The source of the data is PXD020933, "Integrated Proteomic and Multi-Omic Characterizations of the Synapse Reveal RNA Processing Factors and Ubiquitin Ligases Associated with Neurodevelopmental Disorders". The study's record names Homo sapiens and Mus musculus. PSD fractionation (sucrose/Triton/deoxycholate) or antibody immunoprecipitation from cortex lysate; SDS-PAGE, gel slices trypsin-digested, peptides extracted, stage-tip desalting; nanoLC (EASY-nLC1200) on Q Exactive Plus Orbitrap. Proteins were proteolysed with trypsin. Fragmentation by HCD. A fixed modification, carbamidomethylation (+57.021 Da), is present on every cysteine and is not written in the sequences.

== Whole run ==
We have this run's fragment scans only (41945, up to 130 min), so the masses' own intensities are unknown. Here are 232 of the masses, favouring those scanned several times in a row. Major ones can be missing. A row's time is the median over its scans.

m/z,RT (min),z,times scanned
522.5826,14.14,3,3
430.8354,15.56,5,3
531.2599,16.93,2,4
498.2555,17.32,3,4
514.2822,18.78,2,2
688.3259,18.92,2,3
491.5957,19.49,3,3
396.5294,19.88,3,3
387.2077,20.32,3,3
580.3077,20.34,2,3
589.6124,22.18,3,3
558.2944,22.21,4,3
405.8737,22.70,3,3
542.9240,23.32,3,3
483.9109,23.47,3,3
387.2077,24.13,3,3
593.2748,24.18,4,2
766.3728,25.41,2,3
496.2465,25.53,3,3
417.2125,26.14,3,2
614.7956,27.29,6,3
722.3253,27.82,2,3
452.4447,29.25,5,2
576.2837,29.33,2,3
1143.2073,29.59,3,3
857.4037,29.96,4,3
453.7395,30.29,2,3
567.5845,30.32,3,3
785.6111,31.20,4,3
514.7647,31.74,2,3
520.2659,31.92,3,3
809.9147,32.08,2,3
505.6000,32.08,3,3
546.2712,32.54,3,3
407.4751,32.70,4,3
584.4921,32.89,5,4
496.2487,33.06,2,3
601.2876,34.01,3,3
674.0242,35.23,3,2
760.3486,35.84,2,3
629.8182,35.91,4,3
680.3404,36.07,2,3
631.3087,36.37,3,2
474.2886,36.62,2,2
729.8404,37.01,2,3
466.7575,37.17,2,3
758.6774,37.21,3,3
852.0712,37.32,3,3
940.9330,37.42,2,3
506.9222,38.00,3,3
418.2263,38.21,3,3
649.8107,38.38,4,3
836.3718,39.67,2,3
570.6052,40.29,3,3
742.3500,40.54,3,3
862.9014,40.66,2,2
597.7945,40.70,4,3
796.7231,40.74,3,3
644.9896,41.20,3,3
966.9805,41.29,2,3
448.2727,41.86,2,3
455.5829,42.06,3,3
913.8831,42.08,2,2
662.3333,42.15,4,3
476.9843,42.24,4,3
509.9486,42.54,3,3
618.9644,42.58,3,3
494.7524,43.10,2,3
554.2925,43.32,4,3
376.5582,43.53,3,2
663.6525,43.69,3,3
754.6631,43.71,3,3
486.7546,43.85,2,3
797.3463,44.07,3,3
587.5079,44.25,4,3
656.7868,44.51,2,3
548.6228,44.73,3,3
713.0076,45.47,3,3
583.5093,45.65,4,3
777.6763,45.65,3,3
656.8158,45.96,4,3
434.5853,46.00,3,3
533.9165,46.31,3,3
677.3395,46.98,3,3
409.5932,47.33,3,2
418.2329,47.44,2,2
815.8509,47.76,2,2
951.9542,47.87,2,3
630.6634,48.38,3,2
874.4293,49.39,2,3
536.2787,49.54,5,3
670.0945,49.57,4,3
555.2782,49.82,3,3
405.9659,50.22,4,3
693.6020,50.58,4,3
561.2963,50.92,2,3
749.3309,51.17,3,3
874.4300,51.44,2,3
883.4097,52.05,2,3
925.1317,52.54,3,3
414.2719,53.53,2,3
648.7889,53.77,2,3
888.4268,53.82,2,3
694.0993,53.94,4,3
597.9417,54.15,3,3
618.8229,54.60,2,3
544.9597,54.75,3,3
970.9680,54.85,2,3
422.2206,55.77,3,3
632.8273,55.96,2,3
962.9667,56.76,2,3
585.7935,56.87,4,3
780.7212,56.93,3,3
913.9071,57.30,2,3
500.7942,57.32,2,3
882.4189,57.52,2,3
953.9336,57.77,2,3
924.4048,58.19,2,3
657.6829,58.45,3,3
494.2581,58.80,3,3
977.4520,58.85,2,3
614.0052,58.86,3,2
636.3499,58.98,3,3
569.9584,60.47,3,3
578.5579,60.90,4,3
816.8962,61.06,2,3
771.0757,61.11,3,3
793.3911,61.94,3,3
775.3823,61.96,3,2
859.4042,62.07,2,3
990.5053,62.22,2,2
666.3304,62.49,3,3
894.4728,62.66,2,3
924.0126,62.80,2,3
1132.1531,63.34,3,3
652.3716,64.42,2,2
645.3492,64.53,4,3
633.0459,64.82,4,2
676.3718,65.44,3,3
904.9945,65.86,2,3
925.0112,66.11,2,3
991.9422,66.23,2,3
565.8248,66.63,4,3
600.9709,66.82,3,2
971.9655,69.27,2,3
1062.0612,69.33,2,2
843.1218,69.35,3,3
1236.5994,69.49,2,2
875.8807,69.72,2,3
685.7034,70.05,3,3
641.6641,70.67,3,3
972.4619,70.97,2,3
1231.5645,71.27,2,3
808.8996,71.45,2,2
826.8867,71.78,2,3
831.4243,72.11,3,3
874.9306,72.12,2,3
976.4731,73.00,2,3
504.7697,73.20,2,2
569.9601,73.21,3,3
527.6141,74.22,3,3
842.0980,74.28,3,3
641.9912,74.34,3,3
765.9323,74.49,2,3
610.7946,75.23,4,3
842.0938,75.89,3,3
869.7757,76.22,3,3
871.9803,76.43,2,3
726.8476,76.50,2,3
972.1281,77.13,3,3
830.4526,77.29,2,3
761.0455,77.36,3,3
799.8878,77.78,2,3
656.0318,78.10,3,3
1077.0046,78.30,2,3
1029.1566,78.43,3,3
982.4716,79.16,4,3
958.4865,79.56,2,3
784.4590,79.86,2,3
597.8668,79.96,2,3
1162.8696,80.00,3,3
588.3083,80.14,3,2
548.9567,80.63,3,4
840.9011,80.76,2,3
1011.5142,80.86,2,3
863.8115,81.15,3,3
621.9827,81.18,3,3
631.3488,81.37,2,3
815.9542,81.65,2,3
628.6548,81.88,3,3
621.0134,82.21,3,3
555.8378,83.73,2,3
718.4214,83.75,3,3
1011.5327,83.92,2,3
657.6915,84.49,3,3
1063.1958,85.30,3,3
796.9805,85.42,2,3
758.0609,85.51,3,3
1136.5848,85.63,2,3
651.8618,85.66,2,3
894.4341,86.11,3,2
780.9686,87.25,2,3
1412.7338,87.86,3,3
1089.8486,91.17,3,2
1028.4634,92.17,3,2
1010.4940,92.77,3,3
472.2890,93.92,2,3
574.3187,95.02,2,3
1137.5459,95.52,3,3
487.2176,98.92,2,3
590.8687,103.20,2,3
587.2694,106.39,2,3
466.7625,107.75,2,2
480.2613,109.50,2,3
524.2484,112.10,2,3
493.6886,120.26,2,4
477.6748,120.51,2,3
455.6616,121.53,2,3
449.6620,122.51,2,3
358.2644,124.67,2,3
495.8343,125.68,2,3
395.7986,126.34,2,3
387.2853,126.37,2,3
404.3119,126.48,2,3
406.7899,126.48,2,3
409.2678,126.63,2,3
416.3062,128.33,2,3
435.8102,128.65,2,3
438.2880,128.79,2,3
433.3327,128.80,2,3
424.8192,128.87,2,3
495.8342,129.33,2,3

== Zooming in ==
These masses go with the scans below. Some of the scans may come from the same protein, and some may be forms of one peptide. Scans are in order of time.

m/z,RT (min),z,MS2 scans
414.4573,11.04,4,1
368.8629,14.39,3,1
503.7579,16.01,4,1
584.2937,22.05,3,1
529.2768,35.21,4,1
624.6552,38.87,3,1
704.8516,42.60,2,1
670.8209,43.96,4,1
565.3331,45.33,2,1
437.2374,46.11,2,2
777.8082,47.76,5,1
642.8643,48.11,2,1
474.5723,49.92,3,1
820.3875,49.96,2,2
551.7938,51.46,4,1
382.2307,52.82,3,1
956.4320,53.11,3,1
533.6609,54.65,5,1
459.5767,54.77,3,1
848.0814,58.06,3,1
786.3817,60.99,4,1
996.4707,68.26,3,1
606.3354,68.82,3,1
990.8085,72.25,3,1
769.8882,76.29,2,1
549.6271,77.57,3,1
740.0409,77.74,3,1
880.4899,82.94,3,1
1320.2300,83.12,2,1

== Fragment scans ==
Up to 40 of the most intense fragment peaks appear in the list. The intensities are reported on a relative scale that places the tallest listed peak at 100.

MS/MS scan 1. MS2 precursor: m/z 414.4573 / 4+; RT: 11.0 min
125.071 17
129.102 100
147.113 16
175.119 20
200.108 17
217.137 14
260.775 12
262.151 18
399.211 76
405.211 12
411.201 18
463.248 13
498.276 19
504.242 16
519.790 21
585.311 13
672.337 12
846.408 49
Annotation:
y1: 175.119
y2: 262.151
y3: 399.211
y3^2: 200.108
y4: 498.276
y5: 585.311
y6: 672.337
y8: 846.408
b8^2: 405.211
b5-NH3: 411.201
Candidate peptides:
* KGGNAHMISSSSVHSR	probable

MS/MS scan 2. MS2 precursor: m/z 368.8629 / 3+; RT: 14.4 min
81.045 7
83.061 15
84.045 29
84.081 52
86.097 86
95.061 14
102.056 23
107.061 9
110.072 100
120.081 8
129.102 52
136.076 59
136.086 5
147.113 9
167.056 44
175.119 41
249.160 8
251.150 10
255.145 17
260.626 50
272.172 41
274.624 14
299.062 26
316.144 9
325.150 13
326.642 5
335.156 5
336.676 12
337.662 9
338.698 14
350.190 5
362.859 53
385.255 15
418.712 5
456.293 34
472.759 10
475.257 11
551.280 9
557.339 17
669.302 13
Annotation:
y1: 175.119
y2: 272.172
y3: 385.255
y4: 456.293
y5: 557.339
b2: 251.150
b4^2: 274.624
b5^2: 325.150
y2-NH3: 255.145
y6-H2O^2: 338.698
y7-H2O^2: 418.712
y8-H2O^2: 475.257
b5-H2O^2: 316.144
parent-H2O^3: 362.859
imm(L/I): 86.097
imm(H): 110.072
Candidate peptides:
* HLCHTALPR	confident

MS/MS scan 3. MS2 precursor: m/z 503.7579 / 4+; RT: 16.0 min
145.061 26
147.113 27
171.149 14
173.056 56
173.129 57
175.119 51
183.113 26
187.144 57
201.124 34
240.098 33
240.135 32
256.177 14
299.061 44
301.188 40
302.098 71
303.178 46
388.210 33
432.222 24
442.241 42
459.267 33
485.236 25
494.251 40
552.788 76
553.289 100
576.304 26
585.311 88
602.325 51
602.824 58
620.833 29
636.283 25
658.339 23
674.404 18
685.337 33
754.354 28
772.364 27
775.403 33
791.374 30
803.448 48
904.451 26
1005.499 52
Annotation:
y1: 147.113
y3: 301.188
y11^2: 585.311
y12^2: 620.833
b2: 256.177
b4: 442.241
b6: 685.337
b7: 772.364
y11-H2O^2: 576.304
b7-H2O: 754.354
Candidate peptides:
* RVGEQDSAPTQEKPTSPGK	probable

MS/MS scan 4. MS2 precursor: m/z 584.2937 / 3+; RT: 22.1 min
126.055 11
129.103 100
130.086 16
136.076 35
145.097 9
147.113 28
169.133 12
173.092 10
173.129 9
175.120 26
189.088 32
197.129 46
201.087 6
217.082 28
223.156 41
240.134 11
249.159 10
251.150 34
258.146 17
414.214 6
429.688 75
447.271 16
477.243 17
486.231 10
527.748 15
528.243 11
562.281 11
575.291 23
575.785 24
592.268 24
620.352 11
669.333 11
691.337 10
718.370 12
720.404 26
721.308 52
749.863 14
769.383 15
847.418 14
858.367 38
Annotation:
y1: 147.113
y6: 718.370
y7: 847.418
y12^2: 749.863
b2: 251.150
b3: 414.214
y1-H2O: 129.103
y1-NH3: 130.086
y2-NH3: 258.146
a2: 223.156
imm(Y): 136.076
Candidate peptides:
* HIYLSCKEETNVQK picked at isotope +2	probable

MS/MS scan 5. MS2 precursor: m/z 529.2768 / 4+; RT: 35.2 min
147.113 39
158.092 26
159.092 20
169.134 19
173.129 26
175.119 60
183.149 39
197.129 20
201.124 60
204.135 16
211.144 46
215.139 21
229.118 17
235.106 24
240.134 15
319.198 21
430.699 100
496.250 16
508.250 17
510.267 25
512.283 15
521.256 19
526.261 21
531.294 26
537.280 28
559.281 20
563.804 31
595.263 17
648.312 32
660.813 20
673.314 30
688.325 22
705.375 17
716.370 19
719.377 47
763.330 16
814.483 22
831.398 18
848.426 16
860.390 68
Annotation:
y1: 147.113
y2: 204.135
y7: 705.375
a2: 158.092
Candidate peptides:
* NAIAKDNDIHSEVSTAELGK picked at isotope +2	unlikely

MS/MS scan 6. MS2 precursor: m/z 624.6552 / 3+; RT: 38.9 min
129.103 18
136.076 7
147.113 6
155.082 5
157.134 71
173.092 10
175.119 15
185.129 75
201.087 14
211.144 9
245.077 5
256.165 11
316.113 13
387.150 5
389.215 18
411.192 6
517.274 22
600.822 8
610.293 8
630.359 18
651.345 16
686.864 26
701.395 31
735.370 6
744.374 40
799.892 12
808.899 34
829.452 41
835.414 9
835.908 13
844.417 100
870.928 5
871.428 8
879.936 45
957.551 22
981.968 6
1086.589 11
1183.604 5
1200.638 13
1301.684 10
Annotation:
y1: 147.113
y13^2: 744.374
y14^2: 808.899
y15^2: 844.417
y16^2: 879.936
b2: 185.129
b3: 256.165
y1-H2O: 129.103
y13-H2O^2: 735.370
y14-H2O^2: 799.892
y15-H2O^2: 835.414
y15-NH3^2: 835.908
y16-H2O^2: 870.928
y16-NH3^2: 871.428
a2: 157.134
internal AE-CO: 173.092
internal AE: 201.087
Candidate peptides:
* LAAERGGRDLDDLDVEK	probable

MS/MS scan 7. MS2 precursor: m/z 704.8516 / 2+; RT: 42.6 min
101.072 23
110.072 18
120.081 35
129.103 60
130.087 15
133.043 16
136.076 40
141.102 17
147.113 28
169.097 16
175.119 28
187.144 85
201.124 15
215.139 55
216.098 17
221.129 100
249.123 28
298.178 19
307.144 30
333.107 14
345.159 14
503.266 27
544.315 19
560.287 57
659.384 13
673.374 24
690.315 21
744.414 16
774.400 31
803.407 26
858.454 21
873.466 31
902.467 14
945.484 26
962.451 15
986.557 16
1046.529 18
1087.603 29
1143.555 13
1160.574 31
Annotation:
y1: 147.113
y2: 307.144
y4: 503.266
y5: 560.287
y6: 673.374
y7: 744.414
y8: 858.454
y9: 945.484
y10: 1046.529
y11: 1160.574
b2: 249.123
y1-H2O: 129.103
y1-NH3: 130.087
y11-NH3: 1143.555
b3-H2O: 345.159
a2: 221.129
internal NT: 216.098
imm(F): 120.081
imm(C(cam)): 133.043
Candidate peptides:
* TFNTSNALGPVCK	confident

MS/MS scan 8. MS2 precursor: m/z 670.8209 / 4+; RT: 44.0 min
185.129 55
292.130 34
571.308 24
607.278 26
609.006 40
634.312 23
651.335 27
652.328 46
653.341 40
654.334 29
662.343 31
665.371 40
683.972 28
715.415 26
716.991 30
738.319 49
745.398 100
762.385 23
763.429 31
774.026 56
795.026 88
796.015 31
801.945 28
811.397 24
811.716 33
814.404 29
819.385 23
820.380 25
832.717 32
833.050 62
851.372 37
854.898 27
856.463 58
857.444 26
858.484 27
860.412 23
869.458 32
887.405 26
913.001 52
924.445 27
Annotation:
y14^2: 851.372
y17^3: 683.972
y18^3: 738.319
y20^3: 795.026
y21^3: 832.717
b2: 185.129
y21^3+i: 833.050
Candidate peptides:
* AIIGLYNYAHEM(ox)THGASDREYPR	possible

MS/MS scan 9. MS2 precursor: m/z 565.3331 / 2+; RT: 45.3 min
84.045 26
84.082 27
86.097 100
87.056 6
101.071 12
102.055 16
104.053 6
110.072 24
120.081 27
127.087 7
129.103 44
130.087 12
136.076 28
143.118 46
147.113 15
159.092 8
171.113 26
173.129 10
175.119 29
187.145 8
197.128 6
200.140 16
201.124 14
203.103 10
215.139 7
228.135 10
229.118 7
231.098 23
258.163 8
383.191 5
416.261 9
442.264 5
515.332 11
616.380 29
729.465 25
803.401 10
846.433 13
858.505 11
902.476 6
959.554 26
Annotation:
y1: 175.119
y3: 416.261
y4: 515.332
y5: 616.380
y6: 729.465
y7: 858.505
y8: 959.554
b2: 171.113
b4-H2O: 383.191
a2: 143.118
internal VT-CO: 173.129
internal LT-CO: 187.145
internal LT-H2O: 197.128
internal VT: 201.124
internal TE-CO: 203.103
internal LT: 215.139
internal TE: 231.098
internal TVIQ: 442.264
imm(E-H2O): 84.045
imm(L/I): 86.097
imm(Q): 101.071
imm(E): 102.055
Candidate peptides:
* AVTELTVIQR	confident

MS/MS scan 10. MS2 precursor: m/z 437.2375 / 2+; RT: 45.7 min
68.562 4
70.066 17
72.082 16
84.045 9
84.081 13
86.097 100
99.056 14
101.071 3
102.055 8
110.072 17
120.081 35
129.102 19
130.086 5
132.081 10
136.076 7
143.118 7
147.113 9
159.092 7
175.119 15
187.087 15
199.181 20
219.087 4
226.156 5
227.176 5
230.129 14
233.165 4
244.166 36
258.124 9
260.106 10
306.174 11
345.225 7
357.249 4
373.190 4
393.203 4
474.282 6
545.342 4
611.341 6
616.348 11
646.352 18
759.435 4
Annotation:
y1: 147.113
y2: 244.166
y3: 357.249
y5: 616.348
b2: 258.124
y1-H2O: 129.102
y1-NH3: 130.086
y2-H2O: 226.156
y6-NH3^2: 393.203
a2: 230.129
internal CV: 260.106
internal CVI: 373.190
imm(P): 70.066
imm(V): 72.082
imm(K-NH3): 84.081
imm(L/I): 86.097
imm(W): 159.092
Candidate peptides:
* AWCVIPK	probable

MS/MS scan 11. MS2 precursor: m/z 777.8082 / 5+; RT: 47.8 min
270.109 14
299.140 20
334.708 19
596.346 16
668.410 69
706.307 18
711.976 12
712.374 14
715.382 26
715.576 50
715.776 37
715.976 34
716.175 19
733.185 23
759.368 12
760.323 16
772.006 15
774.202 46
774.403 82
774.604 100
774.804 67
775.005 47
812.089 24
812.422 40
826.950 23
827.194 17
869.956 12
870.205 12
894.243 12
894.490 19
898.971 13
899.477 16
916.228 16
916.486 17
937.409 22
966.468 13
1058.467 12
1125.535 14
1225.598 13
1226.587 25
Annotation:
y6: 668.410
y6^2: 334.708
y12^2: 596.346
y17^2: 898.971
y23^3: 812.089
y26^3: 916.486
parent-H2O^5: 774.202
parent-NH3^5: 774.403
internal PGD: 270.109
parent-NH3^5+i: 774.604
parent-NH3^5+2i: 774.804
parent-NH3^5+3i: 775.005
y23^3+i: 812.422
y17^2+i: 899.477
Candidate peptides:
* QPSPGDSSGLLVGQKPDLPSQPHQDQPPSGGKPVVPTR	possible

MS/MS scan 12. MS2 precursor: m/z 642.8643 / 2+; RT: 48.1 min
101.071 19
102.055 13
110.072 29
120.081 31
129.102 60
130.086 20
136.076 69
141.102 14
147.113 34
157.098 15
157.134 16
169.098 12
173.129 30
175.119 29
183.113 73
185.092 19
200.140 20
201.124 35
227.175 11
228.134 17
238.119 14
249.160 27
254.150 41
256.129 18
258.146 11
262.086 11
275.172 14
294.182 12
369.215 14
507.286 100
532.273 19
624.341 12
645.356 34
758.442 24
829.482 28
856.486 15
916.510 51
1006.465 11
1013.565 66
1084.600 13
Annotation:
y1: 147.113
y2: 275.172
y4: 532.273
y5: 645.356
y6: 758.442
y7: 829.482
y8: 916.510
y9: 1013.565
y9^2: 507.286
y10: 1084.600
b2: 201.124
b4: 369.215
y1-H2O: 129.102
y1-NH3: 130.086
y2-NH3: 258.146
b2-H2O: 183.113
b3-H2O: 254.150
a2: 173.129
internal AP-CO: 141.102
internal PS-CO: 157.098
internal AP: 169.098
internal PS: 185.092
internal LL: 227.175
internal SAP-H2O: 238.119
internal SAP: 256.129
imm(Q): 101.071
imm(E): 102.055
Candidate peptides:
* LSAPSALLQEQK	confident

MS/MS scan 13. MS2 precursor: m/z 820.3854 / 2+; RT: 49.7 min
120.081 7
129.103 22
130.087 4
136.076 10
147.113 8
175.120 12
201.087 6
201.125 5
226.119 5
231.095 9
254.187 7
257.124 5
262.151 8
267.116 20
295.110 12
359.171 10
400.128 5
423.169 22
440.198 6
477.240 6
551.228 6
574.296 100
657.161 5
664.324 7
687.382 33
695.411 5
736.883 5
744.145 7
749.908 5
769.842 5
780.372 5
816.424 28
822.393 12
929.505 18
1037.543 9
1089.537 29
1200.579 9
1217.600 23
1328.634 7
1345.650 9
Annotation:
y1: 175.120
y2: 262.151
y4: 477.240
y5: 574.296
y6: 687.382
y7: 816.424
y8: 929.505
y9: 1089.537
y10: 1217.600
y11: 1345.650
b2: 295.110
b3: 423.169
b4: 551.228
y10-NH3: 1200.579
y11-NH3: 1328.634
y11-H2O^2: 664.324
b3-CH4SO: 359.171
a2: 267.116
internal QQ: 257.124
imm(F): 120.081
Candidate peptides:
* M(ox)FQQCLELPSQSR	confident

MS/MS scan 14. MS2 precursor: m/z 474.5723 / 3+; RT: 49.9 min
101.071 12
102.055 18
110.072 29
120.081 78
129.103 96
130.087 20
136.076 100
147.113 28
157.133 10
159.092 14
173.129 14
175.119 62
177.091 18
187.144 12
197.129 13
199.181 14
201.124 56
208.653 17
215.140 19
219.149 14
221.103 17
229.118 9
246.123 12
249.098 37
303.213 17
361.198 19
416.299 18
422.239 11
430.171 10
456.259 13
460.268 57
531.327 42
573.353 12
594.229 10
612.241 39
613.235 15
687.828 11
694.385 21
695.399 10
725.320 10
Annotation:
y1: 175.119
y2: 361.198
y3: 460.268
y4: 573.353
b3: 430.171
imm(E): 102.055
imm(H): 110.072
imm(F): 120.081
imm(Y): 136.076
imm(W): 159.092
Candidate peptides:
* YEHAFNSIVWR	confident

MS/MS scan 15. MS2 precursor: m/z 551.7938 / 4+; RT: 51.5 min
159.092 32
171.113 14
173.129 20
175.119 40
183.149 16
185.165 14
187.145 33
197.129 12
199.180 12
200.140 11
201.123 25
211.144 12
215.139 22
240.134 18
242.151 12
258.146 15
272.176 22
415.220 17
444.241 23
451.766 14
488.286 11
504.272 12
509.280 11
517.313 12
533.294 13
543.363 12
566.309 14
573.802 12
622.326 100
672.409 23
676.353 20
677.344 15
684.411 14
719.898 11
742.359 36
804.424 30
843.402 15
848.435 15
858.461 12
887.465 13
Annotation:
y1: 175.119
y2: 272.176
y7^2: 451.766
y8^2: 509.280
y9^2: 573.802
y10^2: 622.326
y10^3: 415.220
b7: 848.435
b17^3: 677.344
Candidate peptides:
* KKEAPYMLPEDVFVERPR	probable

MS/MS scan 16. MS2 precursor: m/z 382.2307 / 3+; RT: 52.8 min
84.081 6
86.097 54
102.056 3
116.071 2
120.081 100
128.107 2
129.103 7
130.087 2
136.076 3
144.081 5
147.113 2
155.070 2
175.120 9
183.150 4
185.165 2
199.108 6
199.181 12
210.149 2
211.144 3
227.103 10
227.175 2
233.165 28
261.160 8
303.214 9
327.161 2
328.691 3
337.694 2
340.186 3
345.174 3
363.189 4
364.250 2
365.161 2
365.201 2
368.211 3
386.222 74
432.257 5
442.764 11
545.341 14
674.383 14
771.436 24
Annotation:
y1: 175.120
y2: 303.214
y3: 432.257
y4: 545.341
y5: 674.383
y5^2: 337.694
y6: 771.436
y6^2: 386.222
y7^2: 442.764
b2: 261.160
y5-H2O^2: 328.691
a2: 233.165
internal LP-CO: 183.150
internal PE-CO: 199.108
internal LL-CO: 199.181
internal LP: 211.144
internal PE: 227.103
internal LL: 227.175
internal LPE: 340.186
imm(K-NH3): 84.081
imm(L/I): 86.097
imm(E): 102.056
imm(F): 120.081
Candidate peptides:
* FLLPELEKR	confident

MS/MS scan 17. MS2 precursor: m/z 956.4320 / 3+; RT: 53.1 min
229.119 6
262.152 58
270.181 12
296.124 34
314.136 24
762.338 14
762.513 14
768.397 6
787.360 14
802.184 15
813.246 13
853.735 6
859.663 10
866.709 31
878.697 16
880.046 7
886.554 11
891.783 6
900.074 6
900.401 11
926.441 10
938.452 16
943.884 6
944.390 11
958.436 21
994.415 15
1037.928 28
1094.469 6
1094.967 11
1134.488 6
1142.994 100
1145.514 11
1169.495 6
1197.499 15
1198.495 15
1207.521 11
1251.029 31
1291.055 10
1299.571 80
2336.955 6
Annotation:
y2: 262.152
y16^2: 943.884
y17^2: 994.415
y18^2: 1037.928
y19^2: 1094.469
y20^2: 1142.994
y21^2: 1207.521
y22^2: 1251.029
y23^2: 1299.571
y23^3: 866.709
b3: 270.181
y20-NH3^2: 1134.488
y21-H2O^2: 1198.495
y23-NH3^2: 1291.055
internal PSE-H2O: 296.124
internal PSE: 314.136
y16^2+i: 944.390
y19^2+i: 1094.967
Candidate peptides:
* GLVPSEPLSTCSDDVDRCSNISTDSR	probable

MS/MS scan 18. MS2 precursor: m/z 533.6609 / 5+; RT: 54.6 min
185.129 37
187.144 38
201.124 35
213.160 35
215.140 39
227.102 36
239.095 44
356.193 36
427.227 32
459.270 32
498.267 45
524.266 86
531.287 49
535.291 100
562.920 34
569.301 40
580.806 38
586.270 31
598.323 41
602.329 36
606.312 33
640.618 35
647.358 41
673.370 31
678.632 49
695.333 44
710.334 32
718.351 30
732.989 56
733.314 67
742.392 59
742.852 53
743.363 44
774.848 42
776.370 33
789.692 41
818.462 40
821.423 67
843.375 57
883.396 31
Annotation:
y12^2: 710.334
y13^2: 774.848
y14^2: 843.375
y15^3: 586.270
y16^3: 640.618
y17^3: 678.632
y18^3: 732.989
y20^3: 789.692
b2: 185.129
Candidate peptides:
* AIIGLYNYAHEMTHGASDREYPR	probable
Another precursor seems to contribute: AAAAAAAAAAAAAAAGAGAGAK (3+), giving b5 356.193, b6 427.227, b7 498.267, y7 531.287, b8 569.301, y8 602.329

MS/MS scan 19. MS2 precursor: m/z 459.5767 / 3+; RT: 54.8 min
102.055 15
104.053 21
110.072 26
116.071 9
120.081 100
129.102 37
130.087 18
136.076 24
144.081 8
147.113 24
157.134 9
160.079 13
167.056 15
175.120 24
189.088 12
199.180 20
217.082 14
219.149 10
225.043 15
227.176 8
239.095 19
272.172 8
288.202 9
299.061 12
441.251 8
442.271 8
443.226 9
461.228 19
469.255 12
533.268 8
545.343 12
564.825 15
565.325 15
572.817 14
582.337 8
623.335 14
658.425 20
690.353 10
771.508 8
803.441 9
Annotation:
y1: 175.120
y2: 288.202
y4: 545.343
y5: 658.425
y6: 771.508
y9^2: 572.817
y10^2: 623.335
y7-NH3^2: 442.271
imm(E): 102.055
imm(M): 104.053
Candidate peptides:
* MTDEEILEKLR	confident

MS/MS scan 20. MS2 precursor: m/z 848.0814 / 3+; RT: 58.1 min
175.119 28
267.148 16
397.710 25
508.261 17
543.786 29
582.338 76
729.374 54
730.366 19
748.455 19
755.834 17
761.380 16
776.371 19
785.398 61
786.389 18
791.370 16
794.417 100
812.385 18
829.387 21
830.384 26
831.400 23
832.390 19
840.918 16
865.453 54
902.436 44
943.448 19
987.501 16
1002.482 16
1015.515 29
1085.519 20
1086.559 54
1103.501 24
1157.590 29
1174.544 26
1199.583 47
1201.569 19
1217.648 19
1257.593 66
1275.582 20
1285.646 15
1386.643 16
Annotation:
y1: 175.119
y6: 582.338
y8: 794.417
y8^2: 397.710
y9: 865.453
y11: 1085.519
y13: 1257.593
b8: 902.436
b9: 1015.515
b9^2: 508.261
b10: 1086.559
b10^2: 543.786
b11: 1157.590
b12: 1285.646
y17-NH3^2: 812.385
b16-H2O^2: 830.384
Candidate peptides:
* VADREPSFLAAQGN(deam)GYAPDGPPGVR	probable

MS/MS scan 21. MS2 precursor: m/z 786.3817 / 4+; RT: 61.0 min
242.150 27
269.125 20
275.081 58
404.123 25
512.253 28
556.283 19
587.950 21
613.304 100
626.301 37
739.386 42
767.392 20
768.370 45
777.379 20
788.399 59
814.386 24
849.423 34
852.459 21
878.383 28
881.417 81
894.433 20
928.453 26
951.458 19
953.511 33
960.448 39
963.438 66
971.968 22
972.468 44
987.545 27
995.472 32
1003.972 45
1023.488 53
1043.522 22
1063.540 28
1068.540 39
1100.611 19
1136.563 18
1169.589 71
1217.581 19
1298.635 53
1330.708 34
Annotation:
y12^2: 768.370
y14^2: 881.417
y14^3: 587.950
y16^2: 960.448
y17^2: 1003.972
b5: 556.283
b6: 613.304
b10: 1023.488
b10^2: 512.253
b11: 1136.563
y8-H2O: 987.545
y10-NH3: 1298.635
y14-CH4SO^2: 849.423
y16-CH4SO^2: 928.453
y16-H2O^2: 951.458
y17-CH4SO^2: 971.968
y17-NH3^2: 995.472
y17-CH4SO^2+i: 972.468
Candidate peptides:
* RSPNTGPPTDISGTPEGYYM(ox)FIETSRPR	probable

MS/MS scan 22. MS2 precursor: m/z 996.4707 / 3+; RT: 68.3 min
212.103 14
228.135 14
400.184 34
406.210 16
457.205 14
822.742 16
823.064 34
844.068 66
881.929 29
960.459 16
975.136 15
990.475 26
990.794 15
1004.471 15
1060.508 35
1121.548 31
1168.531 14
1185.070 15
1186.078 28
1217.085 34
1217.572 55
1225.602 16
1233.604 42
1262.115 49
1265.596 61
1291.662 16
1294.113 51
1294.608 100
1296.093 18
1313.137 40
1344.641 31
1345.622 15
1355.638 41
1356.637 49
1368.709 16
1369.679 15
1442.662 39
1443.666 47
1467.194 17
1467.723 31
Annotation:
y16^2: 960.459
y18^2: 1060.508
y20^2: 1168.531
y21^2: 1217.085
y22^2: 1265.596
y23^2: 1294.113
y24^2: 1344.641
b4: 400.184
b5: 457.205
y21-CH4SO^2: 1185.070
y22-CH4SO^2: 1233.604
y23-CH4SO^2: 1262.115
parent-NH3^3: 990.475
y23^2+i: 1294.608
Candidate peptides:
* SPNTGPPTDISGTPEGYYM(ox)FIETSRPR picked at isotope +1	probable

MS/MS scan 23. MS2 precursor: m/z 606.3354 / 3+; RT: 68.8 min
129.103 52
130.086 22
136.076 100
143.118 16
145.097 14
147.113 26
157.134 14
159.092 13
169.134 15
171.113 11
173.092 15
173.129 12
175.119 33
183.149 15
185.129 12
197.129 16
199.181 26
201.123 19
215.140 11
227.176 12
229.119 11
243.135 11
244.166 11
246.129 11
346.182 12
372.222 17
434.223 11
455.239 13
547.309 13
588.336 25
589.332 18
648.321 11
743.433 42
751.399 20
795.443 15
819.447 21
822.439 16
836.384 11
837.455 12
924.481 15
Annotation: -
Candidate peptides: no reliable match

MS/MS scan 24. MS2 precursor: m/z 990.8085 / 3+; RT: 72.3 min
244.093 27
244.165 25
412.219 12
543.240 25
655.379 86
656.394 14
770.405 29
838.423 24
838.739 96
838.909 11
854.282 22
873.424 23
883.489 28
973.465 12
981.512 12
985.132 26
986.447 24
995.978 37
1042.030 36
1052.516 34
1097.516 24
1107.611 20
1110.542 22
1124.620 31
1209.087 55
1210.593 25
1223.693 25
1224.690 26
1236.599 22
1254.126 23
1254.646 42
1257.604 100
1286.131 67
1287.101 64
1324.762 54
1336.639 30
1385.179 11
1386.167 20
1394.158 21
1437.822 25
Annotation:
y14^2: 873.424
y17^2: 995.978
y18^2: 1052.516
y21^2: 1209.087
y22^2: 1257.604
y23^2: 1286.131
y24^2: 1336.639
y25-NH3^2: 1385.179
parent-NH3^3: 985.132
Candidate peptides:
* SPNTGPPTDISGTPEGYYMFIETSRPR	probable

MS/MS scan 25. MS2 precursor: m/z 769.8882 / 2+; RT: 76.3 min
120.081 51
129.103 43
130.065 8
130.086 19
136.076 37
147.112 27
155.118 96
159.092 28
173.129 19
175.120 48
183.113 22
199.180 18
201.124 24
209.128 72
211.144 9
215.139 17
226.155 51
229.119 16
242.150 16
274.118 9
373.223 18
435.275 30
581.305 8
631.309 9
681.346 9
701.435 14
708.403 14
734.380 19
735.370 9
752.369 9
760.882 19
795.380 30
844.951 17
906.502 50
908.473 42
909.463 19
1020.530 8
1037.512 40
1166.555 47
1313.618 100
Annotation:
y1: 175.120
y3: 435.275
y5: 681.346
y6: 795.380
y7: 908.473
y8: 1037.512
y9: 1166.555
y10: 1313.618
b2: 226.155
b3: 373.223
b5: 631.309
b2-NH3: 209.128
parent-H2O^2: 760.882
internal DL-CO: 201.124
internal DL: 229.119
imm(F): 120.081
Candidate peptides:
* (+26)-AKFEELNMDLFR	likely

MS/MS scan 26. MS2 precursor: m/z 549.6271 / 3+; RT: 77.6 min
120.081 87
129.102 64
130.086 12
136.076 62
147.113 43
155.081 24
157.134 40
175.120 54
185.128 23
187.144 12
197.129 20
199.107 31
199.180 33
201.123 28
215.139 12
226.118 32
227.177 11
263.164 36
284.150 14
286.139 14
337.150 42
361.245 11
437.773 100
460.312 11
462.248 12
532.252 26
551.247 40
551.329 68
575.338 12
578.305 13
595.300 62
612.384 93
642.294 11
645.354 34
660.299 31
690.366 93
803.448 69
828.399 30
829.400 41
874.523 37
Annotation:
y1: 147.113
y3: 361.245
y4: 460.312
y5: 575.338
y6: 690.366
y7: 803.448
b2: 155.081
b7: 660.299
y1-H2O: 129.102
y1-NH3: 130.086
b7-H2O: 642.294
internal LGD: 286.139
imm(Y): 136.076
Candidate peptides:
* GPGYLGDIAIDDVTLK	confident

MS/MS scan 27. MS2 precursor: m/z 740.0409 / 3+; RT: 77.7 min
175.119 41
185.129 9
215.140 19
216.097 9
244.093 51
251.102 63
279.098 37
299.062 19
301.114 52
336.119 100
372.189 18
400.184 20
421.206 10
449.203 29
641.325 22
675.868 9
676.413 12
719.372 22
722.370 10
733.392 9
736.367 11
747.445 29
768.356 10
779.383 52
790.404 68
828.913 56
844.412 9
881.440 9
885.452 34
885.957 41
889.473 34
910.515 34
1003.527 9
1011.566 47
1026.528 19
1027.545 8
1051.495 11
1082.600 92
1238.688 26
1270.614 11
Annotation:
y1: 175.119
y6: 719.372
y7: 790.404
y8: 889.473
y9: 1026.528
y11: 1270.614
y14^2: 779.383
y15^2: 828.913
y16^2: 885.452
b2: 279.098
b3: 336.119
b4: 449.203
a2: 251.102
a4: 421.206
internal QD-CO: 216.097
internal QD: 244.093
y16^2+i: 885.957
Candidate peptides:
* DYGLLVSSLDEHVATVTQDR	confident

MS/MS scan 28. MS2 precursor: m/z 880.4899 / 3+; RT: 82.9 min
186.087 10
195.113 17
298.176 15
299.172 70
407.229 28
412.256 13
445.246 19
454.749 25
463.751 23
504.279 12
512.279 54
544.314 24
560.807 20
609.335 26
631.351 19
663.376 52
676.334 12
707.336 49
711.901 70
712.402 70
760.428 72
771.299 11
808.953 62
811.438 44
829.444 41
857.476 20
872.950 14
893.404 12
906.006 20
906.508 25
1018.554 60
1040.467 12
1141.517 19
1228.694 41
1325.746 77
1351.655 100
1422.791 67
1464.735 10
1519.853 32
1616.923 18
Annotation:
y10: 1018.554
y12: 1228.694
y13: 1325.746
y13^2: 663.376
y14: 1422.791
y14^2: 711.901
y15: 1519.853
y15^2: 760.428
y16^2: 808.953
y17^2: 857.476
y18^2: 906.006
b3: 298.176
b4: 445.246
b5: 544.314
b6: 631.351
b8: 829.444
b8-H2O: 811.438
internal PP: 195.113
y14^2+i: 712.402
y18^2+i: 906.508
Candidate peptides:
* TPVFVSPTPPPPPPPLPSALSTSSLR	probable
* PTVFVSPTPPPPPPPLPSALSTSSLR	unlikely

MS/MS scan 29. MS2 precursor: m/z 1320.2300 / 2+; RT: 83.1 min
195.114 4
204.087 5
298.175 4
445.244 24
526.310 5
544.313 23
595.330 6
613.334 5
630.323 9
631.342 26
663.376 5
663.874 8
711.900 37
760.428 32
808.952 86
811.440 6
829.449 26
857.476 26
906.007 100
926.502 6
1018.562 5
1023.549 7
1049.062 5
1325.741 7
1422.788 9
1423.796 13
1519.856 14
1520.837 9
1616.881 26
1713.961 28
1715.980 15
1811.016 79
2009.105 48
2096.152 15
Same neutral mass as scan 28, in a different charge state and at about the same time. The peaks in common include scan 28's y13^2, y14, y14^2, y15, y15^2, y16^2, y17^2 and y18^2.
Annotation:
y10: 1018.562
y13: 1325.741
y13^2: 663.376
y14: 1422.788
y14^2: 711.900
y15: 1519.856
y15^2: 760.428
y16: 1616.881
y16^2: 808.952
y17: 1713.961
y17^2: 857.476
y18: 1811.016
y18^2: 906.007
y20: 2009.105
y21: 2096.152
b3: 298.175
b4: 445.244
b5: 544.313
b6: 631.342
b8: 829.449
b9: 926.502
b10: 1023.549
b5-H2O: 526.310
b6-H2O: 613.334
b8-H2O: 811.440
internal PP: 195.114
y13^2+i: 663.874
y14+i: 1423.796
Candidate peptides:
* TPVFVSPTPPPPPPPLPSALSTSSLR	probable

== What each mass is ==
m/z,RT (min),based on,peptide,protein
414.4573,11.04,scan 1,KGGNAHMISSSSVHSR,SORBS1 (or a close relative)
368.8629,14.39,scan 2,HLCHTALPR,WASF1
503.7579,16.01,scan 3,RVGEQDSAPTQEKPTSPGK,SORBS1 (or a close relative)
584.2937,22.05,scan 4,HIYLSCKEETNVQK picked at isotope +2,EFR3B
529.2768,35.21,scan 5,NAIAKDNDIHSEVSTAELGK picked at isotope +2 (only a guess),"FGD4, if the peptide is right"
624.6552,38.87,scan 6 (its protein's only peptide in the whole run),LAAERGGRDLDDLDVEK,KCNH1 (rests on one peptide)
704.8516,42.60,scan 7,TFNTSNALGPVCK,SORBS1
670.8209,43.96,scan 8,AIIGLYNYAHEM(ox)THGASDREYPR (uncertain),"NCKAP1, if the peptide is right"
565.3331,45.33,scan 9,AVTELTVIQR,TMEM132E
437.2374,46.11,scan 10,AWCVIPK,FGD4
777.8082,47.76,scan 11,QPSPGDSSGLLVGQKPDLPSQPHQDQPPSGGKPVVPTR (uncertain),"SORBS1, if the peptide is right"
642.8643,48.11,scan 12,LSAPSALLQEQK,SORBS1 (or a close relative)
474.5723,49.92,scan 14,YEHAFNSIVWR,STON2
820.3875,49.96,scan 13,M(ox)FQQCLELPSQSR,NCKAP1
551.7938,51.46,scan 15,KKEAPYMLPEDVFVERPR,EFR3B
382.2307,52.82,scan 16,FLLPELEKR,FGD4 (or a close relative)
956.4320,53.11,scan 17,GLVPSEPLSTCSDDVDRCSNISTDSR,SORBS1
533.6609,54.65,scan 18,AIIGLYNYAHEMTHGASDREYPR,NCKAP1
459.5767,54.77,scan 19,MTDEEILEKLR,PAK3
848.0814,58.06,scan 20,VADREPSFLAAQGN(deam)GYAPDGPPGVR,ARHGAP39
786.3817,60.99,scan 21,RSPNTGPPTDISGTPEGYYM(ox)FIETSRPR,MDGA1
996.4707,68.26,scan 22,SPNTGPPTDISGTPEGYYM(ox)FIETSRPR picked at isotope +1,MDGA1
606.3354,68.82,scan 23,unassigned,-
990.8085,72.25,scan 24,SPNTGPPTDISGTPEGYYMFIETSRPR,MDGA1
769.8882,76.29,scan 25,(+26)-AKFEELNMDLFR (uncertain),"HSPA5, if the peptide is right"
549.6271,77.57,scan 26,GPGYLGDIAIDDVTLK,MDGA1
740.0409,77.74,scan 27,DYGLLVSSLDEHVATVTQDR,TMEM132E
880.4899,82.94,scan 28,TPVFVSPTPPPPPPPLPSALSTSSLR,WASF1
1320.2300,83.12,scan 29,TPVFVSPTPPPPPPPLPSALSTSSLR,WASF1

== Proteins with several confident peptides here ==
- Scans 1, 3, 7, 12 and 17: 5 peptides of Isoform 12 of Sorbin and SH3 domain-containing protein 1 (SORBS1, Q9BX66-12). These scans cover residues 170-188, 480-508, 532-543 and 766-791 of its 1294 residues. 3 of the peptides could also come from a close relative. Scan 11 may belong here too.
- Scans 2, 28 and 29: 2 peptides of Actin-binding protein WASF1 (WASF1, Q92558). These scans cover residues 12-20 and 316-341 of its 559 residues.
- Scans 4 and 15: 2 peptides of Protein EFR3 homolog B (EFR3B, Q9Y2G0). These scans cover residues 528-541 and 624-641 of its 817 residues.
- Scans 9 and 27: 2 peptides of Transmembrane protein 132E (TMEM132E, Q6IEE7). These scans cover residues 427-436 and 748-767 of its 1074 residues.
- Scans 10 and 16: 2 peptides of FYVE, RhoGEF and PH domain-containing protein 4 (FGD4, Q96M96). These scans cover residues 267-275 and 662-668 of its 766 residues. 1 of the peptides could also come from a close relative. Scan 5 may belong here too.
- Scans 13 and 18: 2 peptides of Nck-associated protein 1 (NCKAP1, Q9Y2A7). These scans cover residues 155-177 and 552-564 of its 1128 residues. Scan 8 may belong here too.
- Scans 21, 22, 24 and 26: 3 peptides of MAM domain-containing glycosylphosphatidylinositol anchor protein 1 (MDGA1, Q8NFP4). These scans cover residues 785-812 and 897-912 of its 955 residues.